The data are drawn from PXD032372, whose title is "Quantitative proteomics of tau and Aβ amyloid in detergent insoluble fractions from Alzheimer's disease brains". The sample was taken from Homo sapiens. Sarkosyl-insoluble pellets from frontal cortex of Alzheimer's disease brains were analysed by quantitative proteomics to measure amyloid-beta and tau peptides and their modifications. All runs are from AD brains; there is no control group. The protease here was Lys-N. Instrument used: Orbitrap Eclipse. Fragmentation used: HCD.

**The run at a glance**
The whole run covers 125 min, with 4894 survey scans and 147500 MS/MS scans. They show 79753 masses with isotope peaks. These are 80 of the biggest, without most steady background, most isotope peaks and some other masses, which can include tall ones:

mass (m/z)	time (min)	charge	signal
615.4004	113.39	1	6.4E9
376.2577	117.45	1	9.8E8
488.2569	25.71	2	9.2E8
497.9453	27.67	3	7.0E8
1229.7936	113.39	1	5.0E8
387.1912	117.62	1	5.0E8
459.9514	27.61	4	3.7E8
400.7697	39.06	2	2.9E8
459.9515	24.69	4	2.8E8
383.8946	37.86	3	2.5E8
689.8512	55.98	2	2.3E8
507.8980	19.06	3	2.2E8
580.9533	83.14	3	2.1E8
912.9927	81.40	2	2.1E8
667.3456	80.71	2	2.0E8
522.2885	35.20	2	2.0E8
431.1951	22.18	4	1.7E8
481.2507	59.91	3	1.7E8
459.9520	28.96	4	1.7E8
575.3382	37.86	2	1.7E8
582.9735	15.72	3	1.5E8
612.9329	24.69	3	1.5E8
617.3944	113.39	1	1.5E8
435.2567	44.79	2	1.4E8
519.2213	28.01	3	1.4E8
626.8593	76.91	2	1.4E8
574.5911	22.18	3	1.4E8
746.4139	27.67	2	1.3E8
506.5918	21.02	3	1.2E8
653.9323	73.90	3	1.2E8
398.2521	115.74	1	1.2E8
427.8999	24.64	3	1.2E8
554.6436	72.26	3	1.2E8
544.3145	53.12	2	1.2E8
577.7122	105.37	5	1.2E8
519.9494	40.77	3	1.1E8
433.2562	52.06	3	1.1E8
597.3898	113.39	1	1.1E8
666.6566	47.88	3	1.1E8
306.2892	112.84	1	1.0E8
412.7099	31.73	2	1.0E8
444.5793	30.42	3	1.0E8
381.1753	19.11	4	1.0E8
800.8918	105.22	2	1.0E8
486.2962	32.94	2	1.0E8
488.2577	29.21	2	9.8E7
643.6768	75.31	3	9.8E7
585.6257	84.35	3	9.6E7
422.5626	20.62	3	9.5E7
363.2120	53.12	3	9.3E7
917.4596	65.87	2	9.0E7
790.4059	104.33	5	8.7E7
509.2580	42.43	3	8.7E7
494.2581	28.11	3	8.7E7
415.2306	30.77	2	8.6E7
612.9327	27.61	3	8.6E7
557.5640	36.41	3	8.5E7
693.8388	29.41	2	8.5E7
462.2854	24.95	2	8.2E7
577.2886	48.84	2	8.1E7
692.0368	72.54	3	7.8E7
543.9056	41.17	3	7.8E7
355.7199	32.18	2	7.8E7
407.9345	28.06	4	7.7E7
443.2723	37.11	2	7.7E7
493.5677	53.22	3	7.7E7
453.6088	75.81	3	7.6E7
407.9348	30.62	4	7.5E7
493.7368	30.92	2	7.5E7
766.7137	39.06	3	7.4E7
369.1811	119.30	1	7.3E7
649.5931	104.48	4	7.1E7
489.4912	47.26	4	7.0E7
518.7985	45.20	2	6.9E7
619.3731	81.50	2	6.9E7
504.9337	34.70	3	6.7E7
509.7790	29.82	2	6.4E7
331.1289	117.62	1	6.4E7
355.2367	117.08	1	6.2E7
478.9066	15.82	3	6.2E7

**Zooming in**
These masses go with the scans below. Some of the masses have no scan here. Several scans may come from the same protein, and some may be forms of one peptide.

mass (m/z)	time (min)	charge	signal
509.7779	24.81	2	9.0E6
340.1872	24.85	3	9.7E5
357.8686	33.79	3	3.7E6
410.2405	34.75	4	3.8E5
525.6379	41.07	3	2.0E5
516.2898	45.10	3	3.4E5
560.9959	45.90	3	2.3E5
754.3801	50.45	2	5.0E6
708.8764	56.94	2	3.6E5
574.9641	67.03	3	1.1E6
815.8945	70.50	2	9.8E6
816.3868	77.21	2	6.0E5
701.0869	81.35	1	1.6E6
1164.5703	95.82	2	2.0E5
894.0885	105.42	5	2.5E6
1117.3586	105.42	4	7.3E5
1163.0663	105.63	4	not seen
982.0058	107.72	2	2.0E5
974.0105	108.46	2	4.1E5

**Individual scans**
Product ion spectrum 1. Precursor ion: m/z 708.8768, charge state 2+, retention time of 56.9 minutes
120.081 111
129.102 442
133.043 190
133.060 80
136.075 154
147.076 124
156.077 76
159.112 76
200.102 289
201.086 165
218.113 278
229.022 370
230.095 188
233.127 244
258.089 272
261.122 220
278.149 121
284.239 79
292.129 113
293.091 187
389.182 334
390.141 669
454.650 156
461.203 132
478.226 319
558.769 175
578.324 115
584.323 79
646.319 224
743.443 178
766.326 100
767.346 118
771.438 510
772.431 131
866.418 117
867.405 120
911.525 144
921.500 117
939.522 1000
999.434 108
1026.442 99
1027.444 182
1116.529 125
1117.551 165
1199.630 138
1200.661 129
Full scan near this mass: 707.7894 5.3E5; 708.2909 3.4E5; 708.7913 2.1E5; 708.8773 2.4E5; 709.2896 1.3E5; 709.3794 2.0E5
Marked peaks: 939.522 [b11]; 771.438 [b9]; 389.182 [PYQ internal]; 478.226 [y4]; 200.102 [y2-H2O]; 218.113 [y2]; 646.319 [y6]; 743.443 [a9]; 201.086 [y2-NH3]; 136.075 [imm. Y]; 911.525 [a11]; 1199.630 [b13]; 461.203 [y4-NH3]; 921.500 [b11-H2O]
Best candidate: KASISGGGLPAPYQA - 0.60
Protein: Carbonic anhydrase 4 (CA4, P22748), if the peptide is right

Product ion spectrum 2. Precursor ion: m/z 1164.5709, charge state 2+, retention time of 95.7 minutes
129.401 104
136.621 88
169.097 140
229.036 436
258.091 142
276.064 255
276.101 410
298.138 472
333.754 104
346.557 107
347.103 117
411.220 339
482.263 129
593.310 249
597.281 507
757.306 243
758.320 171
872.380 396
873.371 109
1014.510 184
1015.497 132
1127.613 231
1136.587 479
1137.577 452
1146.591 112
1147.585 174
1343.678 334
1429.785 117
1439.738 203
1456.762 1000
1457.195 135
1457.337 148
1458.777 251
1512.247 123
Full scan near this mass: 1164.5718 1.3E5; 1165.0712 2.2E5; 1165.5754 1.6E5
Marked peaks: 1456.762 [b13]; 298.138 [PAE internal]; 276.101 [y2]; 872.380 [y8]; 411.220 [EIPA internal]; 1343.678 [b12]; 1127.613 [b10]; 1439.738 [b13-NH3]; 258.091 [y2-H2O]; 482.263 [PAELA internal]; 347.103 [ADC(cam) internal]
Best candidate: KTLDLSNNQLSEIPAELADC(cam)P - 0.90
Protein: Leucine-rich repeat-containing protein 47 (LRRC47, Q8N1G4)

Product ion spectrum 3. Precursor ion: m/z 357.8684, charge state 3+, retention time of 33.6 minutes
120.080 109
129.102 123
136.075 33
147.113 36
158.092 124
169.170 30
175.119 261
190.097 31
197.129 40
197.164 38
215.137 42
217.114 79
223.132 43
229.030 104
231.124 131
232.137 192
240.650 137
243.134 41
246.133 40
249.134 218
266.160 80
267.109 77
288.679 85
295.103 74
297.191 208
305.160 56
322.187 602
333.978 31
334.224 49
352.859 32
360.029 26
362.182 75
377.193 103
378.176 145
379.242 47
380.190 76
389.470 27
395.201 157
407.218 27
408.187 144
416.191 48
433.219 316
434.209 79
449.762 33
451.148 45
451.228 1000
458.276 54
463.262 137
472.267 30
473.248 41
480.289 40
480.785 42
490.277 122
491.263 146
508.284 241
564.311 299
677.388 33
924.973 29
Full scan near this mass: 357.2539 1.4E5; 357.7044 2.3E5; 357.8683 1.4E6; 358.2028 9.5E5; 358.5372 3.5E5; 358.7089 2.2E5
Marked peaks: 451.228 [y3]; 322.187 [y2]; 433.219 [y3-H2O]; 564.311 [y4]; 175.119 [y1]; 508.284 [b4]; 249.134 [b2-NH3]; 395.201 [b3]; 491.263 [b4-NH3]; 378.176 [b3-NH3]; 158.092 [y1-NH3]; 490.277 [b4-H2O]; 120.080 [imm. F]; 377.193 [b3-H2O]; 266.160 [b2]; 217.114 [y3-H2O 2+]; 267.109 [HE internal]; 380.190 [HEL internal]; 362.182 [HEL-H2O internal]; 305.160 [y2-NH3]; 215.137 [EL-CO internal]; 243.134 [EL internal]; 480.289 [a4]; 246.133 [b4-NH3 2+]; 677.388 [y5]
Best candidate: KHELIEFR - 0.99
Protein: Clathrin heavy chain 1 (CLTC, Q00610)

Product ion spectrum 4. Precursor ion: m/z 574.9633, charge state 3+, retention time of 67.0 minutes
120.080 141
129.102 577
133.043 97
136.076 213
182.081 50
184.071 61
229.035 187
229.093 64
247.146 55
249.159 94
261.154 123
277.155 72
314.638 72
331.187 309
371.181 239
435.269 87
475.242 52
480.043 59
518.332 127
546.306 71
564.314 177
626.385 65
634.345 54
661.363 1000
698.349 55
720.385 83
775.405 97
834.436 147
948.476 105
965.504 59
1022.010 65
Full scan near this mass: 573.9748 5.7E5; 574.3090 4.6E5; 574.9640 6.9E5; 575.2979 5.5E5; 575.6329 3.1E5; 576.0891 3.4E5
Marked peaks: 661.363 [y5]; 331.187 [y5 2+]; 136.076 [imm. Y]; 564.314 [y4]; 834.436 [b7]; 120.080 [imm. F]; 518.332 [b4]; 948.476 [b8]; 775.405 [y6]; 249.159 [IY-CO internal]; 435.269 [y3]; 720.385 [b6]; 277.155 [IY internal]; 546.306 [y4-H2O]; 229.093 [NN internal]
Best candidate: KIYIDSNNNPERFL - 0.99
Protein: Clathrin heavy chain 1 (CLTC, Q00610)

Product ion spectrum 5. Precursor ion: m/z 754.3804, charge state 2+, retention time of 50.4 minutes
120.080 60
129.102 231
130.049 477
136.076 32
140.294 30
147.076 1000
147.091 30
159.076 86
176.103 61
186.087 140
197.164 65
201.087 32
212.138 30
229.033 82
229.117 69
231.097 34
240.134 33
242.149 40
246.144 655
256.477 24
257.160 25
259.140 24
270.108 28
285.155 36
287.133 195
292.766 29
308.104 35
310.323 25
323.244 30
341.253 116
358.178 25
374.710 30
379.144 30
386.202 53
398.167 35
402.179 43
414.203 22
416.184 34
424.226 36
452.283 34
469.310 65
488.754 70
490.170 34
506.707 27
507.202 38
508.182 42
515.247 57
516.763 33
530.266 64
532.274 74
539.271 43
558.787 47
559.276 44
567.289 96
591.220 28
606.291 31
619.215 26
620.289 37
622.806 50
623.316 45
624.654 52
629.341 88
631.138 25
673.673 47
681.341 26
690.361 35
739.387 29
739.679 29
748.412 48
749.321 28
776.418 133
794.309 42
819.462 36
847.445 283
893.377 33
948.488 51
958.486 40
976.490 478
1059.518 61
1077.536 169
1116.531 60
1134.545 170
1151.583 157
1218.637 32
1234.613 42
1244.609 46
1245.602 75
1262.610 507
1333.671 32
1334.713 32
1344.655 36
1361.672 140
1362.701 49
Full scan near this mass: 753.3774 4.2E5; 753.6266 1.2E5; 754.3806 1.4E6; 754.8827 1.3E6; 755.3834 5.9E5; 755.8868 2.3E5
Marked peaks: 147.076 [y1]; 246.144 [y2]; 1262.610 [b11]; 976.490 [b8]; 130.049 [y1-NH3]; 847.445 [b7]; 287.133 [TGQ internal]; 1134.545 [b10]; 1077.536 [b9]; 186.087 [GQ internal]; 1361.672 [b12]; 776.418 [b6]; 341.253 [b3]; 629.341 [b5]; 159.076 [TG internal]; 1245.602 [b11-NH3]; 532.274 [y5]; 488.754 [b8 2+]; 229.117 [y2-NH3]; 469.310 [b4]; 530.266 [b9-H2O 2+]; 1059.518 [b9-H2O]; 120.080 [imm. F]; 1116.531 [b10-H2O]; 515.247 [y5-NH3]; 386.202 [TGQV internal]; 948.488 [a8]; 622.806 [b11-H2O 2+]; 748.412 [a6]; 1244.609 [b11-H2O]; 559.276 [b10-NH3 2+]; 402.179 [IQC(cam) internal]; 539.271 [b9 2+]; 508.182 [C(cam)FAE internal]; 1234.613 [a11]; 958.486 [b8-H2O]; 242.149 [IQ internal]; 507.202 [QC(cam)FA internal]; 424.226 [b7 2+]; 1344.655 [b12-NH3]; 285.155 [GQV internal]; 308.104 [C(cam)F internal]; 452.283 [b4-NH3]; 231.097 [ET internal]; 201.087 [AE internal]; 379.144 [C(cam)FA internal]; 323.244 [b3-H2O]; 681.341 [b12 2+]; 414.203 [y4-NH3]
Best candidate: KVIQC(cam)FAETGQVQ - 0.99
Protein: Clathrin heavy chain 1 (CLTC, Q00610)

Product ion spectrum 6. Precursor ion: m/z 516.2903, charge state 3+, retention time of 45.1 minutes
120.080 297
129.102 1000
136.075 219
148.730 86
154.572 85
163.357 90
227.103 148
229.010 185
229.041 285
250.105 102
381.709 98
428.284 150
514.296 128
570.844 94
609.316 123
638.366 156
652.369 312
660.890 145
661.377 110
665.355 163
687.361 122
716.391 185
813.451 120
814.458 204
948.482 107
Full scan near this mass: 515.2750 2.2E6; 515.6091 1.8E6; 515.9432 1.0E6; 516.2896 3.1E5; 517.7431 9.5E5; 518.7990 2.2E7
Marked peaks: 652.369 [b11 2+]; 136.075 [imm. Y]; 716.391 [b12 2+]; 227.103 [y2-NH3]; 514.296 [b9 2+]; 687.361 [b6]; 570.844 [b10 2+]
Best candidate: KVKTDDIARIYQP - 0.90
Protein: Protein FAM98B (FAM98B, Q52LJ0)

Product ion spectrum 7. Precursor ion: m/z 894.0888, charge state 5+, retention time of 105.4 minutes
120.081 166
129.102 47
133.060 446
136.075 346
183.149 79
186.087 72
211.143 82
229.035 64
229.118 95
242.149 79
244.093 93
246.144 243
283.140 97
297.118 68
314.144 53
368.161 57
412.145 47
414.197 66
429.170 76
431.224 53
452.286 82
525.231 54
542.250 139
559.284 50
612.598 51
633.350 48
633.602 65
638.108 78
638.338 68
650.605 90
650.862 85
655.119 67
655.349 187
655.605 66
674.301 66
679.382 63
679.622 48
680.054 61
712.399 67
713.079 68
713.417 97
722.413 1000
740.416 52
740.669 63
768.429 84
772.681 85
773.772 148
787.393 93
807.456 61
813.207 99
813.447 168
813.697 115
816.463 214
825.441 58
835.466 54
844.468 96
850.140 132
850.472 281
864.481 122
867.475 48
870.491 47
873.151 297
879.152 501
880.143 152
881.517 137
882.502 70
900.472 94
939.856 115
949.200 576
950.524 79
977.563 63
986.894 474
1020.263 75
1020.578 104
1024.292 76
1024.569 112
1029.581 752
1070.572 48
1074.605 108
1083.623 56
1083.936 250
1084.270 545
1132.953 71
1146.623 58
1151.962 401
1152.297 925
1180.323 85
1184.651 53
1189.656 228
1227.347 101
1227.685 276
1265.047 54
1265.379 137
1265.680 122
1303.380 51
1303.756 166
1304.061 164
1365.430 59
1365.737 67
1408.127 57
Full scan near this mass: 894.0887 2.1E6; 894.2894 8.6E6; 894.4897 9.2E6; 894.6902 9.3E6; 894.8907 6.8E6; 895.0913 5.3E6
Marked peaks: 722.413 [b19 3+]; 1152.297 [b31 3+ isotope]; 1029.581 [b28 3+]; 949.200 [b26 3+]; 1084.270 [b29 3+ isotope]; 879.152 [b24 3+]; 986.894 [b27 3+]; 133.060 [y1]; 1151.962 [b31 3+]; 136.075 [imm. Y]; 850.472 [b23 3+ isotope]; 1227.685 [b33 3+ isotope]; 1083.936 [b29 3+]; 246.144 [y2]; 1189.656 [b32 3+]; 816.463 [b22 3+]; 120.081 [imm. F]; 773.772 [b21 3+]; 542.250 [y5-NH3]; 881.517 [b8]; 1265.379 [b34 3+ isotope]; 850.140 [b23 3+]; 1074.605 [b19-NH3 2+]; 1227.347 [b33 3+]; 283.140 [QPG internal]; 229.118 [y2-NH3]; 900.472 [y8]; 787.393 [y7]; 244.093 [DQ internal]; 452.286 [PLLQ internal]; 211.143 [PL internal]; 183.149 [PL-CO internal]; 242.149 [LQ internal]; 429.170 [DQGQ internal]; 186.087 [GQ internal]; 1132.953 [b30 3+]; 674.301 [y6]; 414.197 [y4-NH3]; 368.161 [YFG internal]; 1265.047 [b34 3+]; 314.144 [QGQ internal]; 431.224 [y4]; 1303.380 [b35 3+]; 559.284 [y5]; 1070.572 [y10]
Best candidate: KGILRTPDTIRRFQSVPAQPGQTSPLLQYFGILLDQGQLN - 0.90
Protein: Clathrin heavy chain 1 (CLTC, Q00610)

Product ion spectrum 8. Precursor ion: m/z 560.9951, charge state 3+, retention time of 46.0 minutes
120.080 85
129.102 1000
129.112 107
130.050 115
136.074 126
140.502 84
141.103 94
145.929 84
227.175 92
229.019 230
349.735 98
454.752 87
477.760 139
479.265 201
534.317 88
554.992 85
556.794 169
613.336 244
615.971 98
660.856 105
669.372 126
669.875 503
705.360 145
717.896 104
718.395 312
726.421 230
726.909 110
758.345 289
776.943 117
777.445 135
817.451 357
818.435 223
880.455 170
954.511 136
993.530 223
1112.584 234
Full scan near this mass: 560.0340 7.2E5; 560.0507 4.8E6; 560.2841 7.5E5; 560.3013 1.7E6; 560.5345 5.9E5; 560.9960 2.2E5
Marked peaks: 669.875 [y13 2+]; 817.451 [y8]; 613.336 [y12 2+]; 1112.584 [y11]; 726.421 [y14 2+]; 556.794 [y11 2+]; 477.760 [y9 2+]; 954.511 [y9]; 777.445 [y15 2+ isotope]; 776.943 [y15 2+]; 129.112 [imm. R]; 227.175 [y2-H2O]; 554.992 [parent-H2O 3+]
Best candidate: KTILISAHGNSSRALL - 0.90
Protein: Bisphosphoglycerate mutase (BPGM, P07738)

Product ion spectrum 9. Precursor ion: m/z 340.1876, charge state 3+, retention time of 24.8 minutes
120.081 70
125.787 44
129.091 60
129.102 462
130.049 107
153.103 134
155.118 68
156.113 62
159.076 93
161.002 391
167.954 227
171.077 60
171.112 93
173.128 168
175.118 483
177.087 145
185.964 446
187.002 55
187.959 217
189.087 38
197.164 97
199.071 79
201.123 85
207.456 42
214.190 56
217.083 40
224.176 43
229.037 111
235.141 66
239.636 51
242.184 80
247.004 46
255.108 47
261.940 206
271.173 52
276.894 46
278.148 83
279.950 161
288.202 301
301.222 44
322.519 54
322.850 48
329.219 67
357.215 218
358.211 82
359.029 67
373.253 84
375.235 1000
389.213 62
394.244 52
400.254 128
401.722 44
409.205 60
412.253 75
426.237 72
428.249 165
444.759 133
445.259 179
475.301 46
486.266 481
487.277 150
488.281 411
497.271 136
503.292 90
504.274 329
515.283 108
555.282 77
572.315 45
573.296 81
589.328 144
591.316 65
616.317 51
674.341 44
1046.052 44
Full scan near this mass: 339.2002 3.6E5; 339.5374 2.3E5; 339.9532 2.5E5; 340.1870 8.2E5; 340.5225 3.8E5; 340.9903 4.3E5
Marked peaks: 375.235 [y3]; 175.118 [y1]; 486.266 [y4-H2O]; 504.274 [y4]; 288.202 [y2]; 357.215 [b3]; 428.249 [b4]; 497.271 [b5-H2O]; 400.254 [a4]; 515.283 [b5]; 358.211 [y3-NH3]; 573.296 [y5-H2O]; 242.184 [b2]; 329.219 [a3]; 591.316 [y5]; 214.190 [a2]; 271.173 [y2-NH3]; 224.176 [b2-H2O]
Best candidate: KLDASESLR - 0.99
Protein: Clathrin heavy chain 1 (CLTC, Q00610)

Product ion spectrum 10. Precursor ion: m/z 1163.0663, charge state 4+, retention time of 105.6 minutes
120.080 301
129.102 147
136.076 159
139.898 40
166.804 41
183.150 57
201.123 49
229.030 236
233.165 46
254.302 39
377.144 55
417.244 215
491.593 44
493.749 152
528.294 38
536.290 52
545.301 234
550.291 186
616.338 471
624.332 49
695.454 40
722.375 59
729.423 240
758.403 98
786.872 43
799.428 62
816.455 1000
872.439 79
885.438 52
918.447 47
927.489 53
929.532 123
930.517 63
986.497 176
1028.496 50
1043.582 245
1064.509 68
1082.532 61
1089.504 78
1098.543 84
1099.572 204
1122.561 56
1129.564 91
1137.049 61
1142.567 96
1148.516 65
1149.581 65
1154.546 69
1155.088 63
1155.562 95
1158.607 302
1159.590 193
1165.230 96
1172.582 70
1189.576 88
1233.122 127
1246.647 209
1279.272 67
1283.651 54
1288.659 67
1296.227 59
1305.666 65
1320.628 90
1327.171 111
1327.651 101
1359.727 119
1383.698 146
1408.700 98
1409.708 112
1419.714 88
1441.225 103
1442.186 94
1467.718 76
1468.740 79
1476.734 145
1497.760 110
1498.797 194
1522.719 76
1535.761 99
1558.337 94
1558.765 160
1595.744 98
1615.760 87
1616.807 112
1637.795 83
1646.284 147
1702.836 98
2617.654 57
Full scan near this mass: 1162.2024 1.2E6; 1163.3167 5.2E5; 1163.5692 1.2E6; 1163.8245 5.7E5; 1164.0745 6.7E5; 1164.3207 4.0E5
Marked peaks: 816.455 [y7]; 616.338 [y5]; 1158.607 [y10]; 120.080 [imm. F]; 1043.582 [y9]; 729.423 [y6]; 545.301 [y4]; 417.244 [y3]; 1246.647 [b11]; 1099.572 [b10]; 550.291 [b10 2+]; 986.497 [b9]; 136.076 [imm. Y]; 493.749 [b9 2+]; 1383.698 [b24 2+]; 1476.734 [b26 2+]; 1233.122 [b21 2+]; 929.532 [y8]; 1359.727 [b12]; 1327.171 [b23 2+]; 1441.225 [b25 2+]; 1408.700 [y24 2+]; 758.403 [b7]; 1419.714 [y12]; 1615.760 [b28 2+]; 1098.543 [b19 2+]; 872.439 [b8]; 1089.504 [b19-H2O 2+]; 1467.718 [b26-H2O 2+]; 1288.659 [y11-NH3]; 1305.666 [y11]; 1155.088 [b20 2+]; 799.428 [y7-NH3]; 1082.532 [b10-NH3]; 722.375 [b13-NH3 2+]; 377.144 [DNF internal]; 1283.651 [b22 2+]; 201.123 [SL internal]
Best candidate: KSVNESLNNLFITEEDYQALRTSIDAYDNFDNISLAQRLE - 0.99
Protein: Clathrin heavy chain 1 (CLTC, Q00610)

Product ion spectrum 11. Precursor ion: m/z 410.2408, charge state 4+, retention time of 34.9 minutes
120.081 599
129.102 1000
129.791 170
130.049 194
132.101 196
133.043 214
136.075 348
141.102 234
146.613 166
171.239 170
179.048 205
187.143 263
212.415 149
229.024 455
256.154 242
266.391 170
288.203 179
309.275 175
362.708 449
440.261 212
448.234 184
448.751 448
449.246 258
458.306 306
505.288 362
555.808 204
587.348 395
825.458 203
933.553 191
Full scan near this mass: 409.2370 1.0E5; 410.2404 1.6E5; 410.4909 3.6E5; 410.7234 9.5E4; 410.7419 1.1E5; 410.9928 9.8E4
Marked peaks: 362.708 [y6 2+]; 448.751 [y8 2+]; 587.348 [y5]; 505.288 [y9 2+]; 458.306 [y4]; 256.154 [b5-NH3 2+]; 440.261 [b4-NH3]; 555.808 [y10 2+]; 825.458 [y7]
Best candidate: KRTAATLATHELRAV - 0.99
Protein: Leucine-rich repeat-containing protein 47 (LRRC47, Q8N1G4)

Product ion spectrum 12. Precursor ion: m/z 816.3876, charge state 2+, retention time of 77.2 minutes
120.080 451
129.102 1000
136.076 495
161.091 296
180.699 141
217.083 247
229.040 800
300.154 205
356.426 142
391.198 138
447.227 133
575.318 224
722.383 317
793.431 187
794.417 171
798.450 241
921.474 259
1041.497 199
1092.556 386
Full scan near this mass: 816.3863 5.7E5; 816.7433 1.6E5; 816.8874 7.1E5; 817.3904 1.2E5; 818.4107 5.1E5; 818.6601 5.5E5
Marked peaks: 136.076 [imm. Y]; 120.080 [imm. F]; 1092.556 [b10]; 722.383 [b6]; 161.091 [y2]; 921.474 [b8]; 217.083 [SE internal]; 575.318 [b5]; 300.154 [N(deam)AL internal]; 793.431 [b7]; 391.198 [b3]; 447.227 [FN(deam)AL internal]
Best candidate: KFN(deam)ALFAQGNYSEAA - 0.95
Protein: Clathrin heavy chain 1 (CLTC, Q00610)

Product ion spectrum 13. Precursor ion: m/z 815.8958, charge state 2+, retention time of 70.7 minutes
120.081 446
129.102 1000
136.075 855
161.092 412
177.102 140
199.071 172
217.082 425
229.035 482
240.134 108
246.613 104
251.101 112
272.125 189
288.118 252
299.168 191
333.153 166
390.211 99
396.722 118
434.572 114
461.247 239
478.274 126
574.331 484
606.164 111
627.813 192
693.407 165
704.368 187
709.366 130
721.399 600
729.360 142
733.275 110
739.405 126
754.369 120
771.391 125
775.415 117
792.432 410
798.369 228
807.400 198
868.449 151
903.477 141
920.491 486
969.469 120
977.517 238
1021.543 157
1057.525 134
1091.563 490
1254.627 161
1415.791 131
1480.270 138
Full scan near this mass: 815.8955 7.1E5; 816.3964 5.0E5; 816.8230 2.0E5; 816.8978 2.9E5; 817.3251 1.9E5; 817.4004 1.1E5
Compared with scan 12, the neutral mass is about 0.98 Da lighter. Recurring here: that scan's y2. Moved by the same mass: scan 12's b3 to 390.211, b5 to 574.331, b6 to 721.399, b7 to 792.432, b8 to 920.491.
Marked peaks: 136.075 [imm. Y]; 721.399 [b6]; 1091.563 [b10]; 920.491 [b8]; 574.331 [b5]; 120.081 [imm. F]; 217.082 [SE internal]; 161.092 [y2]; 792.432 [b7]; 288.118 [SEA internal]; 461.247 [b4]; 977.517 [b9]; 627.813 [b11 2+]; 299.168 [NAL internal]; 272.125 [y3-H2O]; 704.368 [b6-NH3]; 199.071 [SE-H2O internal]; 333.153 [FNA internal]; 693.407 [a6]; 1254.627 [b11]; 903.477 [b8-NH3]; 396.722 [b7 2+]; 775.415 [b7-NH3]; 251.101 [YS internal]; 390.211 [b3]
Best candidate: KFNALFAQGNYSEAA - 0.99
Protein: Clathrin heavy chain 1 (CLTC, Q00610)

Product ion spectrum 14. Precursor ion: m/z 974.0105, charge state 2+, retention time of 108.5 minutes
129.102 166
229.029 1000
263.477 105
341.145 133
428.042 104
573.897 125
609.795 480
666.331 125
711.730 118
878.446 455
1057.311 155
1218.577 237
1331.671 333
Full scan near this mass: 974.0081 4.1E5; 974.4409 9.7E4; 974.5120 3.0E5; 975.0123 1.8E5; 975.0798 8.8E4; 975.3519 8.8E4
Marked peaks: 609.795 [b11 2+]; 878.446 [b8]; 1331.671 [b12]; 1218.577 [b11]; 341.145 [PNE internal]; 666.331 [b12 2+]
Best candidate: KAFMTADLPNELIELLE - 0.60
Protein: Clathrin heavy chain 1 (CLTC, Q00610) (or a close relative), if the peptide is right

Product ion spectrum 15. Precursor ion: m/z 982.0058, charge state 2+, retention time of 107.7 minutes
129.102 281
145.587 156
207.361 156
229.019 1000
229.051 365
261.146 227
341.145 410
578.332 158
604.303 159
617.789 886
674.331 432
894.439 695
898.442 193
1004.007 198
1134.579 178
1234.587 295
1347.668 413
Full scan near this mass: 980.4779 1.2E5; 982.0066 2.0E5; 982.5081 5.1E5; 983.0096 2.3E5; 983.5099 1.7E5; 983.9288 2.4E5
Marked peaks: 617.789 [b11 2+]; 894.439 [b8]; 674.331 [b12 2+]; 1347.668 [b12]; 341.145 [PNE internal]; 1234.587 [b11]; 261.146 [y2]
Best candidate: KAFM(ox)TADLPNELIELLE - 0.90
Protein: Clathrin heavy chain 1 (CLTC, Q00610) (or a close relative)

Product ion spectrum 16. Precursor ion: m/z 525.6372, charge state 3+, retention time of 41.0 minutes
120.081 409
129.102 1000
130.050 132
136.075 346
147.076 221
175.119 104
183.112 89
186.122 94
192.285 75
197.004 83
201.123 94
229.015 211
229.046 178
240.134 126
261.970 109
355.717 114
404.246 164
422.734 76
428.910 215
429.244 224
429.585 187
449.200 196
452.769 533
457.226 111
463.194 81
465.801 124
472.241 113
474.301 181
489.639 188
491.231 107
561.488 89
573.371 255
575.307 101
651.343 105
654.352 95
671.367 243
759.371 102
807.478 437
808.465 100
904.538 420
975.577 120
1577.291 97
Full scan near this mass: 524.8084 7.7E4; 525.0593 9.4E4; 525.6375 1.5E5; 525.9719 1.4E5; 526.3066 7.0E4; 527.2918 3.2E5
Marked peaks: 452.769 [y8 2+]; 807.478 [y7]; 904.538 [y8]; 573.371 [y5]; 671.367 [b7]; 474.301 [y4]; 404.246 [y7 2+]; 975.577 [y9]; 355.717 [y6 2+]; 175.119 [y1]; 654.352 [b7-NH3]; 183.112 [b2-NH3]
Best candidate: KADLATAPPHVTVVR - 0.99
Protein: Leucine-rich repeat-containing protein 47 (LRRC47, Q8N1G4)

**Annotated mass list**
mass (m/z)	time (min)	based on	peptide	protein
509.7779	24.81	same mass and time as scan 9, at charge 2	KLDASESLR	CLTC
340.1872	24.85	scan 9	KLDASESLR	CLTC
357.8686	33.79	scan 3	KHELIEFR	CLTC
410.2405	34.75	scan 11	KRTAATLATHELRAV	LRRC47
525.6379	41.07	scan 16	KADLATAPPHVTVVR	LRRC47
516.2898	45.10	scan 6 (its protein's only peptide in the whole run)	KVKTDDIARIYQP	FAM98B (rests on one peptide)
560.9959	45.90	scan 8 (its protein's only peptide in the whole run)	KTILISAHGNSSRALL	BPGM (rests on one peptide)
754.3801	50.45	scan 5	KVIQC(cam)FAETGQVQ	CLTC
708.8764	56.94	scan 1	KASISGGGLPAPYQA (uncertain)	CA4, if the peptide is right
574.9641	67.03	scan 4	KIYIDSNNNPERFL	CLTC
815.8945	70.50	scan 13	KFNALFAQGNYSEAA	CLTC
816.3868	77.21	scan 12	KFN(deam)ALFAQGNYSEAA	CLTC
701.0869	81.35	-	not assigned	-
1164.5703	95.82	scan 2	KTLDLSNNQLSEIPAELADC(cam)P	LRRC47
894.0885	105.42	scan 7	KGILRTPDTIRRFQSVPAQPGQTSPLLQYFGILLDQGQLN	CLTC
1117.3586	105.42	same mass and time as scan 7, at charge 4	KGILRTPDTIRRFQSVPAQPGQTSPLLQYFGILLDQGQLN	CLTC
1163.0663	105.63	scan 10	KSVNESLNNLFITEEDYQALRTSIDAYDNFDNISLAQRLE	CLTC
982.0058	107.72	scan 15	KAFM(ox)TADLPNELIELLE	CLTC (or a close relative)
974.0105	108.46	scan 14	KAFMTADLPNELIELLE (uncertain)	CLTC (or a close relative), if the peptide is right

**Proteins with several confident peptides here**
- Scans 2, 11 and 16: 3 peptides of Leucine-rich repeat-containing protein 47 (LRRC47, Q8N1G4). These scans cover residues 205-225, 369-383 and 569-583 of its 583 residues.
- Scans 3, 4, 5, 7, 9, 10, 12, 13 and 15: 8 peptides of Clathrin heavy chain 1 (CLTC, Q00610). These scans cover residues 367-381, 389-428, 487-499, 881-894, 993-1009, 1461-1508 and 1612-1620 of its 1675 residues. 1 of the peptides could also come from a close relative. Scan 14 may belong here too.